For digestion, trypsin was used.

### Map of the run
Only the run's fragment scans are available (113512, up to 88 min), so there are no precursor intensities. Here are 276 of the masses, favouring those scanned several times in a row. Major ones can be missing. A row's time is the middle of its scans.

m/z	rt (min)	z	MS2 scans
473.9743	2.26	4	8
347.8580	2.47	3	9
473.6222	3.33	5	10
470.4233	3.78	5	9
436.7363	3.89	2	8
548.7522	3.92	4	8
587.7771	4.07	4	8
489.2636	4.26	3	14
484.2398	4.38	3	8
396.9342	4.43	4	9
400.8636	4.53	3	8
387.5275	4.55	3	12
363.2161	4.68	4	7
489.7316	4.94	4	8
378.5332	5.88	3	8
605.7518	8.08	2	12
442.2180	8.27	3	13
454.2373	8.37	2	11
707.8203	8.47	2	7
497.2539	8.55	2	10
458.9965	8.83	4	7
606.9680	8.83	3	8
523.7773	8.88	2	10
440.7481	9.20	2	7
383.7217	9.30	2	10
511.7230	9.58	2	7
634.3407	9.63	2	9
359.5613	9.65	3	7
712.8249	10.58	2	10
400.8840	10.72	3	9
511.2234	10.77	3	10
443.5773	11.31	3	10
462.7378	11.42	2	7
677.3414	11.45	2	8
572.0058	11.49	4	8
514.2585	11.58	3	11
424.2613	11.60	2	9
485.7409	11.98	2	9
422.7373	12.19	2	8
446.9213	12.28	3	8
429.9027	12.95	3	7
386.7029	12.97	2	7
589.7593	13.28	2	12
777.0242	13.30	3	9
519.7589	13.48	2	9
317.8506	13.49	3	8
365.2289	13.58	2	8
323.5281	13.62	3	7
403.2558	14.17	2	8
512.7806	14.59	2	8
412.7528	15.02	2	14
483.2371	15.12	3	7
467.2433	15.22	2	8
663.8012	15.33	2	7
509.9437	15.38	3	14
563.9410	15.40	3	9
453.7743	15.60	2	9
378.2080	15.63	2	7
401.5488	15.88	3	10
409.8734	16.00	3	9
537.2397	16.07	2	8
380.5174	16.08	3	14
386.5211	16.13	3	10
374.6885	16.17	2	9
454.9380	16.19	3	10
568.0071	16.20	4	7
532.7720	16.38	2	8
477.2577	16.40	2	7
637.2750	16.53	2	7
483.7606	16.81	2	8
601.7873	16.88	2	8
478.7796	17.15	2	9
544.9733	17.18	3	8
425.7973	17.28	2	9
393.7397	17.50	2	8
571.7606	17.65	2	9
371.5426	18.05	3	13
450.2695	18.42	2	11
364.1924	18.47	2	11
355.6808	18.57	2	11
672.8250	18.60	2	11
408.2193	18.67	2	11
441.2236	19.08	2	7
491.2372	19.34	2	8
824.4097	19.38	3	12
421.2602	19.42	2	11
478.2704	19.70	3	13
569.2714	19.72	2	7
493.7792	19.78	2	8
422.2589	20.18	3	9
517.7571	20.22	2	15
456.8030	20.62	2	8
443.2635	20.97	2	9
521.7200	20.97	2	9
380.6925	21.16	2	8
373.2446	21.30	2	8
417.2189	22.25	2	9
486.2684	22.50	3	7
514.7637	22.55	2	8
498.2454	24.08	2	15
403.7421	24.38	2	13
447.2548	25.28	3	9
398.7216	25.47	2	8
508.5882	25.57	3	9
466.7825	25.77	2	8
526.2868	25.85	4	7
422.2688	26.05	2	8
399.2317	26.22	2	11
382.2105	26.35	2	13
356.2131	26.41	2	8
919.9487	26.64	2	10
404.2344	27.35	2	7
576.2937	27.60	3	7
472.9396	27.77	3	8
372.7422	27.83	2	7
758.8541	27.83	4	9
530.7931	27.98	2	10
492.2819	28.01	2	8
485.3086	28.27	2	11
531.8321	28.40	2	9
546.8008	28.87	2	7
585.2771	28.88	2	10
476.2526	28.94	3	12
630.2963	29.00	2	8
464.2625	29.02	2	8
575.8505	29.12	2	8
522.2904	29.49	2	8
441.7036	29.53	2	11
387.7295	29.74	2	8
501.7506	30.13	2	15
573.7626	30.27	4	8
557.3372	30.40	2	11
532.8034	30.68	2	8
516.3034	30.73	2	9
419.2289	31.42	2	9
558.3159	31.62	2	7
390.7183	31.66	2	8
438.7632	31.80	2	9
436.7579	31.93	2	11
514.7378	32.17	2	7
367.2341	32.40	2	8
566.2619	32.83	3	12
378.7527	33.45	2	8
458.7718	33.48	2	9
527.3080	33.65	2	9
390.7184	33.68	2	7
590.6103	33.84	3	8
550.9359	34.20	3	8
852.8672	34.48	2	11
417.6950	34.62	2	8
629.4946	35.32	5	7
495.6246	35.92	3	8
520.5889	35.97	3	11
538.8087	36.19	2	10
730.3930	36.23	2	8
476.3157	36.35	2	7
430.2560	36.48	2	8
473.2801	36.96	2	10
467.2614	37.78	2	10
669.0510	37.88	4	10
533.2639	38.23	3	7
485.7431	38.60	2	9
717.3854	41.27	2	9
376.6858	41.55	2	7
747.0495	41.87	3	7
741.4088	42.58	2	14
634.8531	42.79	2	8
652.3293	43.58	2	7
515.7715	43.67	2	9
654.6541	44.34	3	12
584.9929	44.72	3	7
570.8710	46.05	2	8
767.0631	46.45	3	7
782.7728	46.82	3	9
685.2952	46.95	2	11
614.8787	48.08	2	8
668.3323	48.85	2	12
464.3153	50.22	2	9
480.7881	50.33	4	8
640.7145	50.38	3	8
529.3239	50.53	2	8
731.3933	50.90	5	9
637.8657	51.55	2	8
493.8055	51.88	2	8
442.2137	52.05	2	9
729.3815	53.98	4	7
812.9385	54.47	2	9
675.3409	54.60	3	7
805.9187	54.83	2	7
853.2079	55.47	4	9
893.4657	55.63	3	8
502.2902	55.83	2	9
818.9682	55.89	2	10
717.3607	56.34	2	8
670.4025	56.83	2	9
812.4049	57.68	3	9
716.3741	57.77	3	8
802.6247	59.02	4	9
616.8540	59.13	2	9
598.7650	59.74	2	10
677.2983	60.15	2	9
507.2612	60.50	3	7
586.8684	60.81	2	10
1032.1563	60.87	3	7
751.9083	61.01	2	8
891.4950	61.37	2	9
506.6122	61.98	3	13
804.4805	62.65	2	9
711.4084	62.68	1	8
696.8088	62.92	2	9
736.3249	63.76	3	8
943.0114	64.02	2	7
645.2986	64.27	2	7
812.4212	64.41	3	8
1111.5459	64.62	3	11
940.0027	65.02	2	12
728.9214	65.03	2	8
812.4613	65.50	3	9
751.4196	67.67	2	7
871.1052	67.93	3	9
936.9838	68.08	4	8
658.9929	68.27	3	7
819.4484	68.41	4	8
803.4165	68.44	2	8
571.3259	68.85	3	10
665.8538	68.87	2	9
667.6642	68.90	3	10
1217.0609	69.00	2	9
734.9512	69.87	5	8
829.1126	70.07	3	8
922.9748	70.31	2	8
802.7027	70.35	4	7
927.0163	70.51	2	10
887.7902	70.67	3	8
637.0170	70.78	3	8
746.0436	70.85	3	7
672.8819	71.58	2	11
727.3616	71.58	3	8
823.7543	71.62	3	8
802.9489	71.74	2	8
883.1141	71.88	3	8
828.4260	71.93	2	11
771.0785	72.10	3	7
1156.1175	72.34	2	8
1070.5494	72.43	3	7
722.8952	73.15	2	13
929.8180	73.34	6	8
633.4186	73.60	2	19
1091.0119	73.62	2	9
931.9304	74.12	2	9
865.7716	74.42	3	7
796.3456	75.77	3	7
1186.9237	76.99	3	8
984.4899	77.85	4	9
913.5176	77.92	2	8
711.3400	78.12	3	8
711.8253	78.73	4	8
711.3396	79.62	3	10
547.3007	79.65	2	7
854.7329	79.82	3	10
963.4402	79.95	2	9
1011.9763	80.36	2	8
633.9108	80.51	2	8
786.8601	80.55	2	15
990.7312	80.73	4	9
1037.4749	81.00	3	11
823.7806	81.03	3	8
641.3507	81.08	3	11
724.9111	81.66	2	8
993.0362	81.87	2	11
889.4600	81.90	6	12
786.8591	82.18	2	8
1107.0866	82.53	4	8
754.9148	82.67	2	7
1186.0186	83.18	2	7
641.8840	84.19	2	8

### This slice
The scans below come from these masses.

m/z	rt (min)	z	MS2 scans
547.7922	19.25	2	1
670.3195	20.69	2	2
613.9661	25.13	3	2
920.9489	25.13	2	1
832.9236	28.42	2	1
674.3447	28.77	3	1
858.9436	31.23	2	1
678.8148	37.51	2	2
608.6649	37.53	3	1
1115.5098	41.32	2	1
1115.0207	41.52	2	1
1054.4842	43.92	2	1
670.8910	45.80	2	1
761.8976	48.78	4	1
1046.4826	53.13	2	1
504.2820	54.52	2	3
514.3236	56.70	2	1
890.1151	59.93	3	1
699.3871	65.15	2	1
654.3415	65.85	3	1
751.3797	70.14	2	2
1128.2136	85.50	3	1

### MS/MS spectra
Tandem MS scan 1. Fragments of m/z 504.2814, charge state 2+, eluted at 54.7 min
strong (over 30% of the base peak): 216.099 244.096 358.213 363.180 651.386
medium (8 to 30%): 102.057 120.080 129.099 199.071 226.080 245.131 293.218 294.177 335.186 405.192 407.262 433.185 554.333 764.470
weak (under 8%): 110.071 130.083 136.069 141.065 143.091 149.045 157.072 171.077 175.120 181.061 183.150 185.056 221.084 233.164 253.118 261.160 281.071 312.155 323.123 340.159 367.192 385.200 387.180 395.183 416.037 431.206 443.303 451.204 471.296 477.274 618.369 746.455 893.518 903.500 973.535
First choice: NELPFLFK (firm, 99%)
Explained peaks:
* 294.177 = y2
* 407.262 = y3
* 554.333 = y4
* 651.386 = y5
* 764.470 = y6
* 893.518 = y7
* 244.096 = b2
* 226.080 = b2-H2O
* 216.099 = a2
* 233.164 = int. FL-CO
* 261.160 = int. FL
* 358.213 = int. LPF
* 471.296 = int. LPFL
* 120.080 = Imm-F

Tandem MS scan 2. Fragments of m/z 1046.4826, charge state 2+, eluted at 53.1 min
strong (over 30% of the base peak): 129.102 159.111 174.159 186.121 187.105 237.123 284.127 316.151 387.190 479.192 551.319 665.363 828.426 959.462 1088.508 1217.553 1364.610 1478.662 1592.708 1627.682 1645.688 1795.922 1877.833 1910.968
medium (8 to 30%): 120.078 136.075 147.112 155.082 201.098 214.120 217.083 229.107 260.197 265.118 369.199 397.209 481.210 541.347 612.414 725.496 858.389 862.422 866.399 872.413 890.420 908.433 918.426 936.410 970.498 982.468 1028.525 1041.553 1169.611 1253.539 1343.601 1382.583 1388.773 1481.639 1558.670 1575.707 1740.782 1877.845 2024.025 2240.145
First choice: SVEAINNFEEMYNYQLK (good, 90%)
Explained peaks:
* 147.112 = y1
* 260.197 = y2
* 551.319 = y4
* 665.363 = y5
* 828.426 = y6
* 959.462 = y7
* 1088.508 = y8
* 1217.553 = y9
* 1364.610 = y10
* 1478.662 = y11
* 1592.708 = y12
* 187.105 = b2
* 316.151 = b3
* 387.190 = b4
* 129.102 = y1-H2O
* 159.111 = a2
* 120.078 = Imm-F
* 136.075 = Imm-Y

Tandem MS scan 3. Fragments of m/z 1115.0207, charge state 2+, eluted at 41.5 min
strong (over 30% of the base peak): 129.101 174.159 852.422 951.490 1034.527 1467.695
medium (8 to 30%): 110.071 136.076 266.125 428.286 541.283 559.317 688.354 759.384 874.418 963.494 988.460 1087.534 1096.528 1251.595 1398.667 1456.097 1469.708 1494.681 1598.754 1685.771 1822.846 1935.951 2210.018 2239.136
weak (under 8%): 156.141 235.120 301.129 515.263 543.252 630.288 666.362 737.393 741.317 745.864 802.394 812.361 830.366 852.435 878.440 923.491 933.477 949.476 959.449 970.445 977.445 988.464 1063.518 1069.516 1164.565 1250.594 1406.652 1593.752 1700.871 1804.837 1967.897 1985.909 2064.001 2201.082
First choice: ELYHSEAFSTNFQDLEAAR with an M+1 precursor (firm, 99%)
Explained peaks:
* 559.317 = y5
* 802.394 = y7
* 949.476 = y8
* 1063.518 = y9
* 1164.565 = y10
* 1251.595 = y11
* 1398.667 = y12
* 1469.708 = y13
* 1598.754 = y14
* 1685.771 = y15
* 1822.846 = y16
* 1985.909 = y17
* 543.252 = b4
* 630.288 = b5
* 830.366 = b7
* 977.445 = b8
* 1804.837 = y16-H2O
* 1967.897 = y17-H2O
* 741.317 = b6-H2O
* 812.361 = b7-H2O
* 515.263 = a4
* 110.071 = Imm-H
* 136.076 = Imm-Y

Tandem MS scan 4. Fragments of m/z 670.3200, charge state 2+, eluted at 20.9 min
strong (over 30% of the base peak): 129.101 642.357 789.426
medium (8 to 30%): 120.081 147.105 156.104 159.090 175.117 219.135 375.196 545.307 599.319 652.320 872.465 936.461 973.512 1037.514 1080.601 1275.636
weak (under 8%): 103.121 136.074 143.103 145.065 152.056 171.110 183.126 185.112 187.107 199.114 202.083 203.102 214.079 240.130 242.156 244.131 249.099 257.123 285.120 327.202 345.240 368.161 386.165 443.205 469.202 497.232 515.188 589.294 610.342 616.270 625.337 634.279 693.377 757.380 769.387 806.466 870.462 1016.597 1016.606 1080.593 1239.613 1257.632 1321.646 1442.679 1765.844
First choice: not identified

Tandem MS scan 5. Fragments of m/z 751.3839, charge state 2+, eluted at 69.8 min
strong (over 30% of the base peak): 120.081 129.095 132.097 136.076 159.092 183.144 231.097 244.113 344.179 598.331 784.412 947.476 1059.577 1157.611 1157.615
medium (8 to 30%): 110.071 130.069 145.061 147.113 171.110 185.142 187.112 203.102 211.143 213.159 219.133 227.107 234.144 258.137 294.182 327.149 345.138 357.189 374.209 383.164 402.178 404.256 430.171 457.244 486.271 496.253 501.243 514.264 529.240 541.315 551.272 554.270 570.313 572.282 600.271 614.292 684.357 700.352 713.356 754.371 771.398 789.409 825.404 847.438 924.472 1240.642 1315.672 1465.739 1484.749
First choice: WGTPLYWGHAVSK (firm, 99%)
Explained peaks:
* 147.113 = y1
* 234.144 = y2
* 404.256 = y4
* 541.315 = y5
* 598.331 = y6
* 784.412 = y7
* 947.476 = y8
* 1157.611 = y10
* 1315.672 = y12
* 244.113 = b2
* 570.313 = y10-H2O²⁺
* 1240.642 = y11-H2O
* 327.149 = b3-H2O
* 700.352 = b6-H2O
* 374.209 = int. PLY
* 754.371 = int. PLYWGH
* 110.071 = Imm-H
* 136.076 = Imm-Y
* 159.092 = Imm-W

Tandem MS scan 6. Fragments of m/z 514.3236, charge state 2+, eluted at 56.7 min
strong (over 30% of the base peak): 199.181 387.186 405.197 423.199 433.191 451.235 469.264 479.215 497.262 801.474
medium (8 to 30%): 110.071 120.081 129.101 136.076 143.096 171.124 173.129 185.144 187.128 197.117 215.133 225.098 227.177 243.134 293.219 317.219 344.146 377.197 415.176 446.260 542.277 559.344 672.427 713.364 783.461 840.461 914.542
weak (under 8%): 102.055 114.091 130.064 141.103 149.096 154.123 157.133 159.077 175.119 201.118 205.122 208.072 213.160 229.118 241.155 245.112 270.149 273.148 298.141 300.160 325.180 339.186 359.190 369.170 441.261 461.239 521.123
First choice: LIELLEGLK (firm, 99%)
Explained peaks:
* 317.219 = y3
* 446.260 = y4
* 559.344 = y5
* 672.427 = y6
* 801.474 = y7
* 914.542 = y8
* 227.177 = b2
* 129.101 = y1-H2O
* 783.461 = y7-H2O
* 199.181 = a2
* 102.055 = Imm-E

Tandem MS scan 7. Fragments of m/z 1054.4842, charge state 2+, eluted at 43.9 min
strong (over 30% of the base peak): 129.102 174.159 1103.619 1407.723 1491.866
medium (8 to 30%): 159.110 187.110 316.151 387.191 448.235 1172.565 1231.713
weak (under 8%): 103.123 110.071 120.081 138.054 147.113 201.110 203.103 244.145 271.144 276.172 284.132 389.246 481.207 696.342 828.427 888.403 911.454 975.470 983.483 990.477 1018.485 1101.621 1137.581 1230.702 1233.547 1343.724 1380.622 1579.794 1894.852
Compared with scan 2, the neutral mass is about 16.00 Da heavier. The peaks in common include scan 2's b2, b3, b4, y1 and y6. Moved by the same mass: scan 2's y7 to 975.470, y9 to 1233.547, y10 to 1380.622.
First choice: SVEAINNFEEM[Oxidation]YNYQLK (firm, 99%)
Explained peaks:
* 147.113 = y1
* 828.427 = y6
* 975.470 = y7
* 1233.547 = y9
* 1380.622 = y10
* 187.110 = b2
* 316.151 = b3
* 387.191 = b4
* 129.102 = y1-H2O
* 888.403 = y14-NH3²⁺
* 159.110 = a2
* 120.081 = Imm-F

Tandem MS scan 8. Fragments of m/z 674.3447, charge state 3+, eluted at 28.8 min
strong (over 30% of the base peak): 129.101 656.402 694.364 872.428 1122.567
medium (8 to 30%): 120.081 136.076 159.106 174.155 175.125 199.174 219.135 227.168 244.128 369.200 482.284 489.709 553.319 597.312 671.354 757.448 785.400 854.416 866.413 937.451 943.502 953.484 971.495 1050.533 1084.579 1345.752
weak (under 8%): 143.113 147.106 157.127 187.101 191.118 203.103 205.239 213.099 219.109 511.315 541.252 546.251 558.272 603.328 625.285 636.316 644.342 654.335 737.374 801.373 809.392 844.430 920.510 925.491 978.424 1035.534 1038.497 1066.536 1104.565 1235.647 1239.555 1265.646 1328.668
First choice: AFTTHINSVLAGDPDIGHR (firm, 99%)
Explained peaks:
* 369.200 = y3
* 482.284 = y4
* 597.312 = y5
* 694.364 = y6
* 809.392 = y7
* 866.413 = y8
* 937.451 = y9
* 1050.533 = y10
* 558.272 = b5
* 671.354 = b6
* 785.400 = b7
* 872.428 = b8
* 971.495 = b9
* 1084.579 = b10
* 854.416 = b8-H2O
* 953.484 = b9-H2O
* 191.118 = a2
* 844.430 = a8
* 943.502 = a9
* 203.103 = int. TT
* 120.081 = Imm-F

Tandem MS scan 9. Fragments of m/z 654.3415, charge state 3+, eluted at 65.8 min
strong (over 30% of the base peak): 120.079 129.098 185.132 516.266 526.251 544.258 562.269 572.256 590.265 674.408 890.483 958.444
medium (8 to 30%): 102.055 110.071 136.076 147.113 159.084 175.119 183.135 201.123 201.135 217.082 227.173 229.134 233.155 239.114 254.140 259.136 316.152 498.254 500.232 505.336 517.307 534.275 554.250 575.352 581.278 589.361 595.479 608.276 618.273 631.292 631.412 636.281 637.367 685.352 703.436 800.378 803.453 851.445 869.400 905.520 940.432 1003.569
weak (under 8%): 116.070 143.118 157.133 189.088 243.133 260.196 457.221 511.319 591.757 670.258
First choice: GDKPSSIDSAISEVSDLLK (firm, 99%)
Explained peaks:
* 147.113 = y1
* 260.196 = y2
* 674.408 = y6
* 803.453 = y7
* 890.483 = y8
* 1003.569 = y9
* 685.352 = b7
* 800.378 = b8
* 958.444 = b10
* 554.250 = b6-H2O
* 869.400 = b9-H2O
* 940.432 = b10-H2O
* 316.152 = int. SID
* 500.232 = int. PSSID
* 102.055 = Imm-E

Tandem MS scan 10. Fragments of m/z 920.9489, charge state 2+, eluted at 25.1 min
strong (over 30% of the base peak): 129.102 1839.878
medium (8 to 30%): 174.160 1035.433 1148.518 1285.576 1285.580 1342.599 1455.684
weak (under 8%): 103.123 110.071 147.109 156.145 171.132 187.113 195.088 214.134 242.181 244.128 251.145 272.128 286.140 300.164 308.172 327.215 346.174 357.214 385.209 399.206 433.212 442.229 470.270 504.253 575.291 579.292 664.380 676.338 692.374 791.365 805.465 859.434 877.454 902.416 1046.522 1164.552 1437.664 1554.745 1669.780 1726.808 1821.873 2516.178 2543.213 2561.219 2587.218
First choice: IGDVLGHLDEDTAASGGGR with an M+1 precursor (firm, 99%)
Explained peaks:
* 433.212 = y5
* 504.253 = y6
* 575.291 = y7
* 676.338 = y8
* 791.365 = y9
* 1035.433 = y11
* 1148.518 = y12
* 1285.576 = y13
* 1342.599 = y14
* 1455.684 = y15
* 1554.745 = y16
* 1669.780 = y17
* 1726.808 = y18
* 286.140 = b3
* 385.209 = b4
* 692.374 = b7
* 805.465 = b8
* 1164.552 = b11
* 1437.664 = y15-H2O
* 357.214 = a4
* 664.380 = a7
* 1839.878 = p
* 244.128 = int. TAA
* 308.172 = int. LGH
* 110.071 = Imm-H

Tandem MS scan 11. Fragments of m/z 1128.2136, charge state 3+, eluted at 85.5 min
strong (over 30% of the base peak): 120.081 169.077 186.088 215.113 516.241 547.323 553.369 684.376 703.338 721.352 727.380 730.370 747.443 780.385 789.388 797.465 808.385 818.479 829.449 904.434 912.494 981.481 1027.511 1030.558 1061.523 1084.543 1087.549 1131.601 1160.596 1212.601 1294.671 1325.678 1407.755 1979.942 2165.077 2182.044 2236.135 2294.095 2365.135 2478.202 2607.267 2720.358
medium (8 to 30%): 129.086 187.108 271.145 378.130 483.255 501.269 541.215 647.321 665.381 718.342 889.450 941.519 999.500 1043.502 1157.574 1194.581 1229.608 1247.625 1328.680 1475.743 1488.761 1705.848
First choice: GQFDDVLEIALSDFETNYLQGN[Deamidated]DIHTLASR (good, 90%)
Explained peaks:
* 547.323 = y5
* 684.376 = y6
* 797.465 = y7
* 912.494 = y8
* 1027.511 = y9
* 1084.543 = y10
* 1212.601 = y11
* 1325.678 = y12
* 1488.761 = y13
* 1979.942 = y17
* 2182.044 = y19
* 186.088 = b2
* 1194.581 = y11-H2O
* 981.481 = y17-H2O²⁺
* 378.130 = int. FDD
* 120.081 = Imm-F

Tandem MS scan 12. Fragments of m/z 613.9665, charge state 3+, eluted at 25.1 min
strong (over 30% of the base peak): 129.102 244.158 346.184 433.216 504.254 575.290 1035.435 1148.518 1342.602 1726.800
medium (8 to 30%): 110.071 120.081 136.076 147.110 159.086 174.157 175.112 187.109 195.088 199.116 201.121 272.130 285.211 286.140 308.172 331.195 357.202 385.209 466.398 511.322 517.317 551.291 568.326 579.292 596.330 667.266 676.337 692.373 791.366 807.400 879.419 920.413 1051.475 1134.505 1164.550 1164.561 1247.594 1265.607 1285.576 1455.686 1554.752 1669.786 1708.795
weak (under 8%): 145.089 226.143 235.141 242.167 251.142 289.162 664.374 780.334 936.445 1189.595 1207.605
First choice: IGDVLGHLDEDTAASGGGR (firm, 99%)
Explained peaks:
* 289.162 = y3
* 346.184 = y4
* 433.216 = y5
* 504.254 = y6
* 575.290 = y7
* 676.337 = y8
* 791.366 = y9
* 920.413 = y10
* 1035.435 = y11
* 1148.518 = y12
* 1285.576 = y13
* 1342.602 = y14
* 1455.686 = y15
* 1554.752 = y16
* 1669.786 = y17
* 1726.800 = y18
* 286.140 = b3
* 385.209 = b4
* 692.373 = b7
* 1164.550 = b11
* 1265.607 = b12
* 1708.795 = y18-H2O
* 1247.594 = b12-H2O
* 664.374 = a7
* 195.088 = int. GH
* 308.172 = int. LGH
* 110.071 = Imm-H

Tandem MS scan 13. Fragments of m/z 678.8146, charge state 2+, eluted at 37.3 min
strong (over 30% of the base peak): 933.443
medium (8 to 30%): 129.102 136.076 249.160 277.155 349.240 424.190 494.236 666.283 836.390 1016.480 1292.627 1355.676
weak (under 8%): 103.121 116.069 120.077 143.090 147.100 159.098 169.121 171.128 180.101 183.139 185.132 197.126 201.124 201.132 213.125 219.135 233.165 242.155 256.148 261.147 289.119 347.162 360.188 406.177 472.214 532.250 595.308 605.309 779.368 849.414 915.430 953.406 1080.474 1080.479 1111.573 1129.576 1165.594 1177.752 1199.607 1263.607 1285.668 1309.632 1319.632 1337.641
First choice: YLM[Oxidation]PGLGDFGDR (firm, 99%)
Explained peaks:
* 494.236 = y4
* 666.283 = y6
* 779.368 = y7
* 836.390 = y8
* 933.443 = y9
* 1080.479 = y10
* 277.155 = b2
* 424.190 = b3
* 915.430 = y9-H2O
* 1016.480 = y10-CH4SO
* 406.177 = b3-H2O
* 249.160 = a2
* 136.076 = Imm-Y

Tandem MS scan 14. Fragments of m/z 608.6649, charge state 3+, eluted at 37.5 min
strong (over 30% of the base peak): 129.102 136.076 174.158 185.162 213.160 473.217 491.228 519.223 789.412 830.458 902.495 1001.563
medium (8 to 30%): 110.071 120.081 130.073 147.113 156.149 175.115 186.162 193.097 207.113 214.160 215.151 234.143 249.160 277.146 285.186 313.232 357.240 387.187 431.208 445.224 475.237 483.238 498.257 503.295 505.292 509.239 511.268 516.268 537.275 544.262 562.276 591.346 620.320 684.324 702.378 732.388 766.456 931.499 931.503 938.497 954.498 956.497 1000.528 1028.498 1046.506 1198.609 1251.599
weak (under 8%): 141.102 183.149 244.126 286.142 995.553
First choice: KMESLLSLENSLMISK with an M+1 precursor (fair, 70%)
Explained peaks:
* 147.113 = y1
* 234.143 = y2
* 591.346 = y5
* 702.378 = b6
* 789.412 = b7
* 902.495 = b8
* 516.268 = b9²⁺
* 129.102 = y1-H2O
* 286.142 = b5-H2O²⁺

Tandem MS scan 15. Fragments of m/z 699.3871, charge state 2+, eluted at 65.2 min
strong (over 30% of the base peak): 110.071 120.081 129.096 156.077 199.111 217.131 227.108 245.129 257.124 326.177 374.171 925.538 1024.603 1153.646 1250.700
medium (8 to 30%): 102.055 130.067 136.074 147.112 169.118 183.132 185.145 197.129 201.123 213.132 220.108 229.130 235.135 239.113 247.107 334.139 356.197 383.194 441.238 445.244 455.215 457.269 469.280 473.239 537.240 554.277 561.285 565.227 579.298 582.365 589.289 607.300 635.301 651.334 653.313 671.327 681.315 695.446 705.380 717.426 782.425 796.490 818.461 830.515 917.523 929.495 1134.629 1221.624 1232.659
First choice: FPEVETILLVTH (firm, 99%)
Explained peaks:
* 156.077 = y1
* 257.124 = y2
* 356.197 = y3
* 469.280 = y4
* 582.365 = y5
* 695.446 = y6
* 796.490 = y7
* 925.538 = y8
* 1024.603 = y9
* 1153.646 = y10
* 1250.700 = y11
* 245.129 = b2
* 374.171 = b3
* 473.239 = b4
* 929.495 = b8
* 239.113 = y2-H2O
* 217.131 = a2
* 445.244 = a4
* 201.123 = int. VT
* 455.215 = int. PEVE
* 457.269 = int. ETIL
* 102.055 = Imm-E
* 110.071 = Imm-H
* 120.081 = Imm-F

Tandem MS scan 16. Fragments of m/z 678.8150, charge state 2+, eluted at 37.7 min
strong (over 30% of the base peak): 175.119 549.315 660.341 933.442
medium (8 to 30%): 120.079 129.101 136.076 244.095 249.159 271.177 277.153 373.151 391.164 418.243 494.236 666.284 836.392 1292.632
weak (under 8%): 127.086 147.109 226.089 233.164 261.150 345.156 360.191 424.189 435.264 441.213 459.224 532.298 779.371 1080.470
The same precursor as scan 13 and at about the same time. The peaks in common include that scan's b2, b3, y4, y6, y7, y8, y9 and y10.
First choice: YLM[Oxidation]PGLGDFGDR (firm, 99%)
Explained peaks:
* 175.119 = y1
* 494.236 = y4
* 666.284 = y6
* 779.371 = y7
* 836.392 = y8
* 933.442 = y9
* 1080.470 = y10
* 277.153 = b2
* 424.189 = b3
* 360.191 = b3-CH4SO
* 249.159 = a2
* 120.079 = Imm-F
* 136.076 = Imm-Y

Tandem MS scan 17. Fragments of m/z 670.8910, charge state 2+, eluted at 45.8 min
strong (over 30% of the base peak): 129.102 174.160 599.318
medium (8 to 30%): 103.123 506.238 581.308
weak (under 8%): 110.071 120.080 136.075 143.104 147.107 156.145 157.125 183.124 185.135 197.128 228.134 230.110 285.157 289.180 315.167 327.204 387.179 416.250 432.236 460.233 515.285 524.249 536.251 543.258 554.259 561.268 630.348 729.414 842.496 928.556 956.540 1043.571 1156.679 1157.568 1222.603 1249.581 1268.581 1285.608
First choice: IALSNIVDVPTAK (good, 90%)
Explained peaks:
* 416.250 = y4
* 630.348 = y6
* 729.414 = y7
* 842.496 = y8
* 956.540 = y9
* 1043.571 = y10
* 129.102 = y1-H2O

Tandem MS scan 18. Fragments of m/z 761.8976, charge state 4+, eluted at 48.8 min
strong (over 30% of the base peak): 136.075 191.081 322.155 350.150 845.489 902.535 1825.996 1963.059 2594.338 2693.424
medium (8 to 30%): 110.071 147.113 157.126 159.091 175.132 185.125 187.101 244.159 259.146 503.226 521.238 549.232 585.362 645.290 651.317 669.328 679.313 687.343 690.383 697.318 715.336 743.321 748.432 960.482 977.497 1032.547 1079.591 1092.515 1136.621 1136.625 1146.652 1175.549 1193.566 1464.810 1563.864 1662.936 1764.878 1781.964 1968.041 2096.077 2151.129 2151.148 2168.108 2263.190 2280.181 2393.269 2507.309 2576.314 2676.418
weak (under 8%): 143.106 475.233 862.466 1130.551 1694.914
First choice: YWVSNLESTHYVVGSAIGPHPYPTLVR with an M+2 precursor (good, 95%)
Explained peaks:
* 748.432 = y6
* 845.489 = y7
* 1079.591 = y9
* 1136.621 = y10
* 1464.810 = y14
* 1563.864 = y15
* 1662.936 = y16
* 1825.996 = y17
* 1963.059 = y18
* 1032.547 = y19²⁺
* 2151.129 = y20
* 2280.181 = y21
* 2393.269 = y22
* 2507.309 = y23
* 2594.338 = y24
* 2693.424 = y25
* 350.150 = b2
* 2576.314 = y24-H2O
* 322.155 = a2
* 110.071 = Imm-H
* 136.075 = Imm-Y
* 159.091 = Imm-W

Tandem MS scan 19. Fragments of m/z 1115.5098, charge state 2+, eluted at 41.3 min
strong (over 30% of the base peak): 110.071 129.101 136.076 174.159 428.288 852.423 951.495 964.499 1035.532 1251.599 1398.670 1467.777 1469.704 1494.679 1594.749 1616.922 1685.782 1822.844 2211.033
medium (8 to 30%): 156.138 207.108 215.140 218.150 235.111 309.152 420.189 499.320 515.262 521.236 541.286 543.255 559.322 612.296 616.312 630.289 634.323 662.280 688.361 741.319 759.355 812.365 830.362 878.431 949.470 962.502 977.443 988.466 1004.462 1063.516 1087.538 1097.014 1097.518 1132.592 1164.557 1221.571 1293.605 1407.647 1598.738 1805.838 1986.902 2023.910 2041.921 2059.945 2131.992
First choice: ELYHSEAFSTNFQDLEAAR with an M+2 precursor (good, 90%)
Explained peaks:
* 559.322 = y5
* 949.470 = y8
* 1063.516 = y9
* 1164.557 = y10
* 1251.599 = y11
* 1398.670 = y12
* 1469.704 = y13
* 1598.738 = y14
* 1685.782 = y15
* 1822.844 = y16
* 543.255 = b4
* 630.289 = b5
* 830.362 = b7
* 977.443 = b8
* 1805.838 = y16-NH3
* 741.319 = b6-H2O
* 812.365 = b7-H2O
* 215.140 = a2
* 515.262 = a4
* 110.071 = Imm-H
* 136.076 = Imm-Y

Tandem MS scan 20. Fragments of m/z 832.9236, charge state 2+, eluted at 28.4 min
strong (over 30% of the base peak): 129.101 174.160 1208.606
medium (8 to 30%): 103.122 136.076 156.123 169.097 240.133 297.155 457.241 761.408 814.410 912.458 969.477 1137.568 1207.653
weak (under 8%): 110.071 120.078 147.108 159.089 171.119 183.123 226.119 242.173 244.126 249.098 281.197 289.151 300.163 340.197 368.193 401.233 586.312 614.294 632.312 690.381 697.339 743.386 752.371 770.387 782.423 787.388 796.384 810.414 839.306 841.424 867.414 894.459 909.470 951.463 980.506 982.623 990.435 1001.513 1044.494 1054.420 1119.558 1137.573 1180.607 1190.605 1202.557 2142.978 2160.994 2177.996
First choice: EVLSGFHAAGPAAPAAGAA (good, 90%)
Explained peaks:
* 289.151 = y4
* 457.241 = y6
* 770.387 = b7
* 841.424 = b8
* 912.458 = b9
* 969.477 = b10
* 1137.568 = b12
* 1208.606 = b13
* 752.371 = b7-H2O
* 951.463 = b10-H2O
* 1119.558 = b12-H2O
* 1190.605 = b13-H2O
* 1180.607 = a13
* 226.119 = int. AGP
* 240.133 = int. PAA
* 297.155 = int. AAGP
* 368.193 = int. PAAGA
* 110.071 = Imm-H

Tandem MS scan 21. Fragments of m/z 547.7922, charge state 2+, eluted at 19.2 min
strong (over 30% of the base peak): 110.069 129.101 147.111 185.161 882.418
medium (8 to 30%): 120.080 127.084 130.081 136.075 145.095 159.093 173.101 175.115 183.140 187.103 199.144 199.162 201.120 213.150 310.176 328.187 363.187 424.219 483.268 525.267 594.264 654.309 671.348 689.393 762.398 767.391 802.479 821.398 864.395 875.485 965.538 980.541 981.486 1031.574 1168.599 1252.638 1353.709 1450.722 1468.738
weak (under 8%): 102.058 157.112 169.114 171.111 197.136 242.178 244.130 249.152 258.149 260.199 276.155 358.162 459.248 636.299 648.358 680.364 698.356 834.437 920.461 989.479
First choice: LVDLETNYK (firm, 99%)
Explained peaks:
* 147.111 = y1
* 310.176 = y2
* 424.219 = y3
* 525.267 = y4
* 654.309 = y5
* 767.391 = y6
* 882.418 = y7
* 981.486 = y8
* 328.187 = b3
* 129.101 = y1-H2O
* 636.299 = y5-H2O
* 358.162 = int. DLE
* 136.075 = Imm-Y

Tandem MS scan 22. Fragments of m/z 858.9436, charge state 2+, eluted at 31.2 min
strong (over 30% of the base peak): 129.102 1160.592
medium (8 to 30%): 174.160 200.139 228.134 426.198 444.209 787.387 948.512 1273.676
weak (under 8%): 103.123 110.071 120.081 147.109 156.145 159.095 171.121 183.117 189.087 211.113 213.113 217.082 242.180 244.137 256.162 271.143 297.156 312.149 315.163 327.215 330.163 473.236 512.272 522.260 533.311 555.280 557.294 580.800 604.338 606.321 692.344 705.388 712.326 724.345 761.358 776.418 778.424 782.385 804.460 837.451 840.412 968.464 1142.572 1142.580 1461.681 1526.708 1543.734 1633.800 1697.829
First choice: NLSELPDGSVVGTSSVR (firm, 99%)
Explained peaks:
* 606.321 = y6
* 705.388 = y7
* 804.460 = y8
* 948.512 = y10
* 1160.592 = y12
* 580.800 = y12²⁺
* 1273.676 = y13
* 228.134 = b2
* 315.163 = b3
* 444.209 = b4
* 557.294 = b5
* 1142.580 = y12-H2O
* 297.156 = b3-H2O
* 426.198 = b4-H2O
* 200.139 = a2
* 189.087 = int. TS
* 217.082 = int. SE
* 555.280 = int. PDGSVV

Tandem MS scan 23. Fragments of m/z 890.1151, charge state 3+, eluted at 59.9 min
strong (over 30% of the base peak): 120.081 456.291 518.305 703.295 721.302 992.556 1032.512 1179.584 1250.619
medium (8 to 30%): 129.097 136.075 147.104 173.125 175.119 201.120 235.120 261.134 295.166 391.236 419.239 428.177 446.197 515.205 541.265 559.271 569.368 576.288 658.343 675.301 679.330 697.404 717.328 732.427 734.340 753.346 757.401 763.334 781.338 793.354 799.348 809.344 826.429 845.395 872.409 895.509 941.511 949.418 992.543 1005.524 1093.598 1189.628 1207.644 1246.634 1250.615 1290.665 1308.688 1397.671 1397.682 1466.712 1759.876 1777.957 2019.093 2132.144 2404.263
First choice: TGTADIVVAGGAESMTNTPYYLPALR (firm, 99%)
Explained peaks:
* 175.119 = y1
* 456.291 = y4
* 569.368 = y5
* 732.427 = y6
* 895.509 = y7
* 992.556 = y8
* 1093.598 = y9
* 1207.644 = y10
* 1308.688 = y11
* 446.197 = b5
* 559.271 = b6
* 658.343 = b7
* 757.401 = b8
* 1189.628 = y10-H2O
* 1290.665 = y11-H2O
* 1246.634 = y24-H2O²⁺
* 428.177 = b5-H2O
* 541.265 = b6-H2O
* 136.075 = Imm-Y

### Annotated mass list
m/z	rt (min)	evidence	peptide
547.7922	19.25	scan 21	LVDLETNYK
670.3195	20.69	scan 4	unassigned
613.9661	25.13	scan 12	IGDVLGHLDEDTAASGGGR
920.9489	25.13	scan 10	IGDVLGHLDEDTAASGGGR with an M+1 precursor
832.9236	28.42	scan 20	EVLSGFHAAGPAAPAAGAA
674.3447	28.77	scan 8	AFTTHINSVLAGDPDIGHR
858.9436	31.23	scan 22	NLSELPDGSVVGTSSVR
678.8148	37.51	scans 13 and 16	YLM[Oxidation]PGLGDFGDR
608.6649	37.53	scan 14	KMESLLSLENSLMISK with an M+1 precursor (uncertain)
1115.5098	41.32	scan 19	ELYHSEAFSTNFQDLEAAR with an M+2 precursor
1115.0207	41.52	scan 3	ELYHSEAFSTNFQDLEAAR with an M+1 precursor
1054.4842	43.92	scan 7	SVEAINNFEEM[Oxidation]YNYQLK
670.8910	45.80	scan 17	IALSNIVDVPTAK
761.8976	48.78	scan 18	YWVSNLESTHYVVGSAIGPHPYPTLVR with an M+2 precursor
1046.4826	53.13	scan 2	SVEAINNFEEMYNYQLK
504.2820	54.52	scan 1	NELPFLFK
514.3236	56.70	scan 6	LIELLEGLK
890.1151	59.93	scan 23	TGTADIVVAGGAESMTNTPYYLPALR
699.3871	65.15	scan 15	FPEVETILLVTH
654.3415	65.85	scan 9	GDKPSSIDSAISEVSDLLK
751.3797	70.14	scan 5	WGTPLYWGHAVSK
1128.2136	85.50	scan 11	GQFDDVLEIALSDFETNYLQGN[Deamidated]DIHTLASR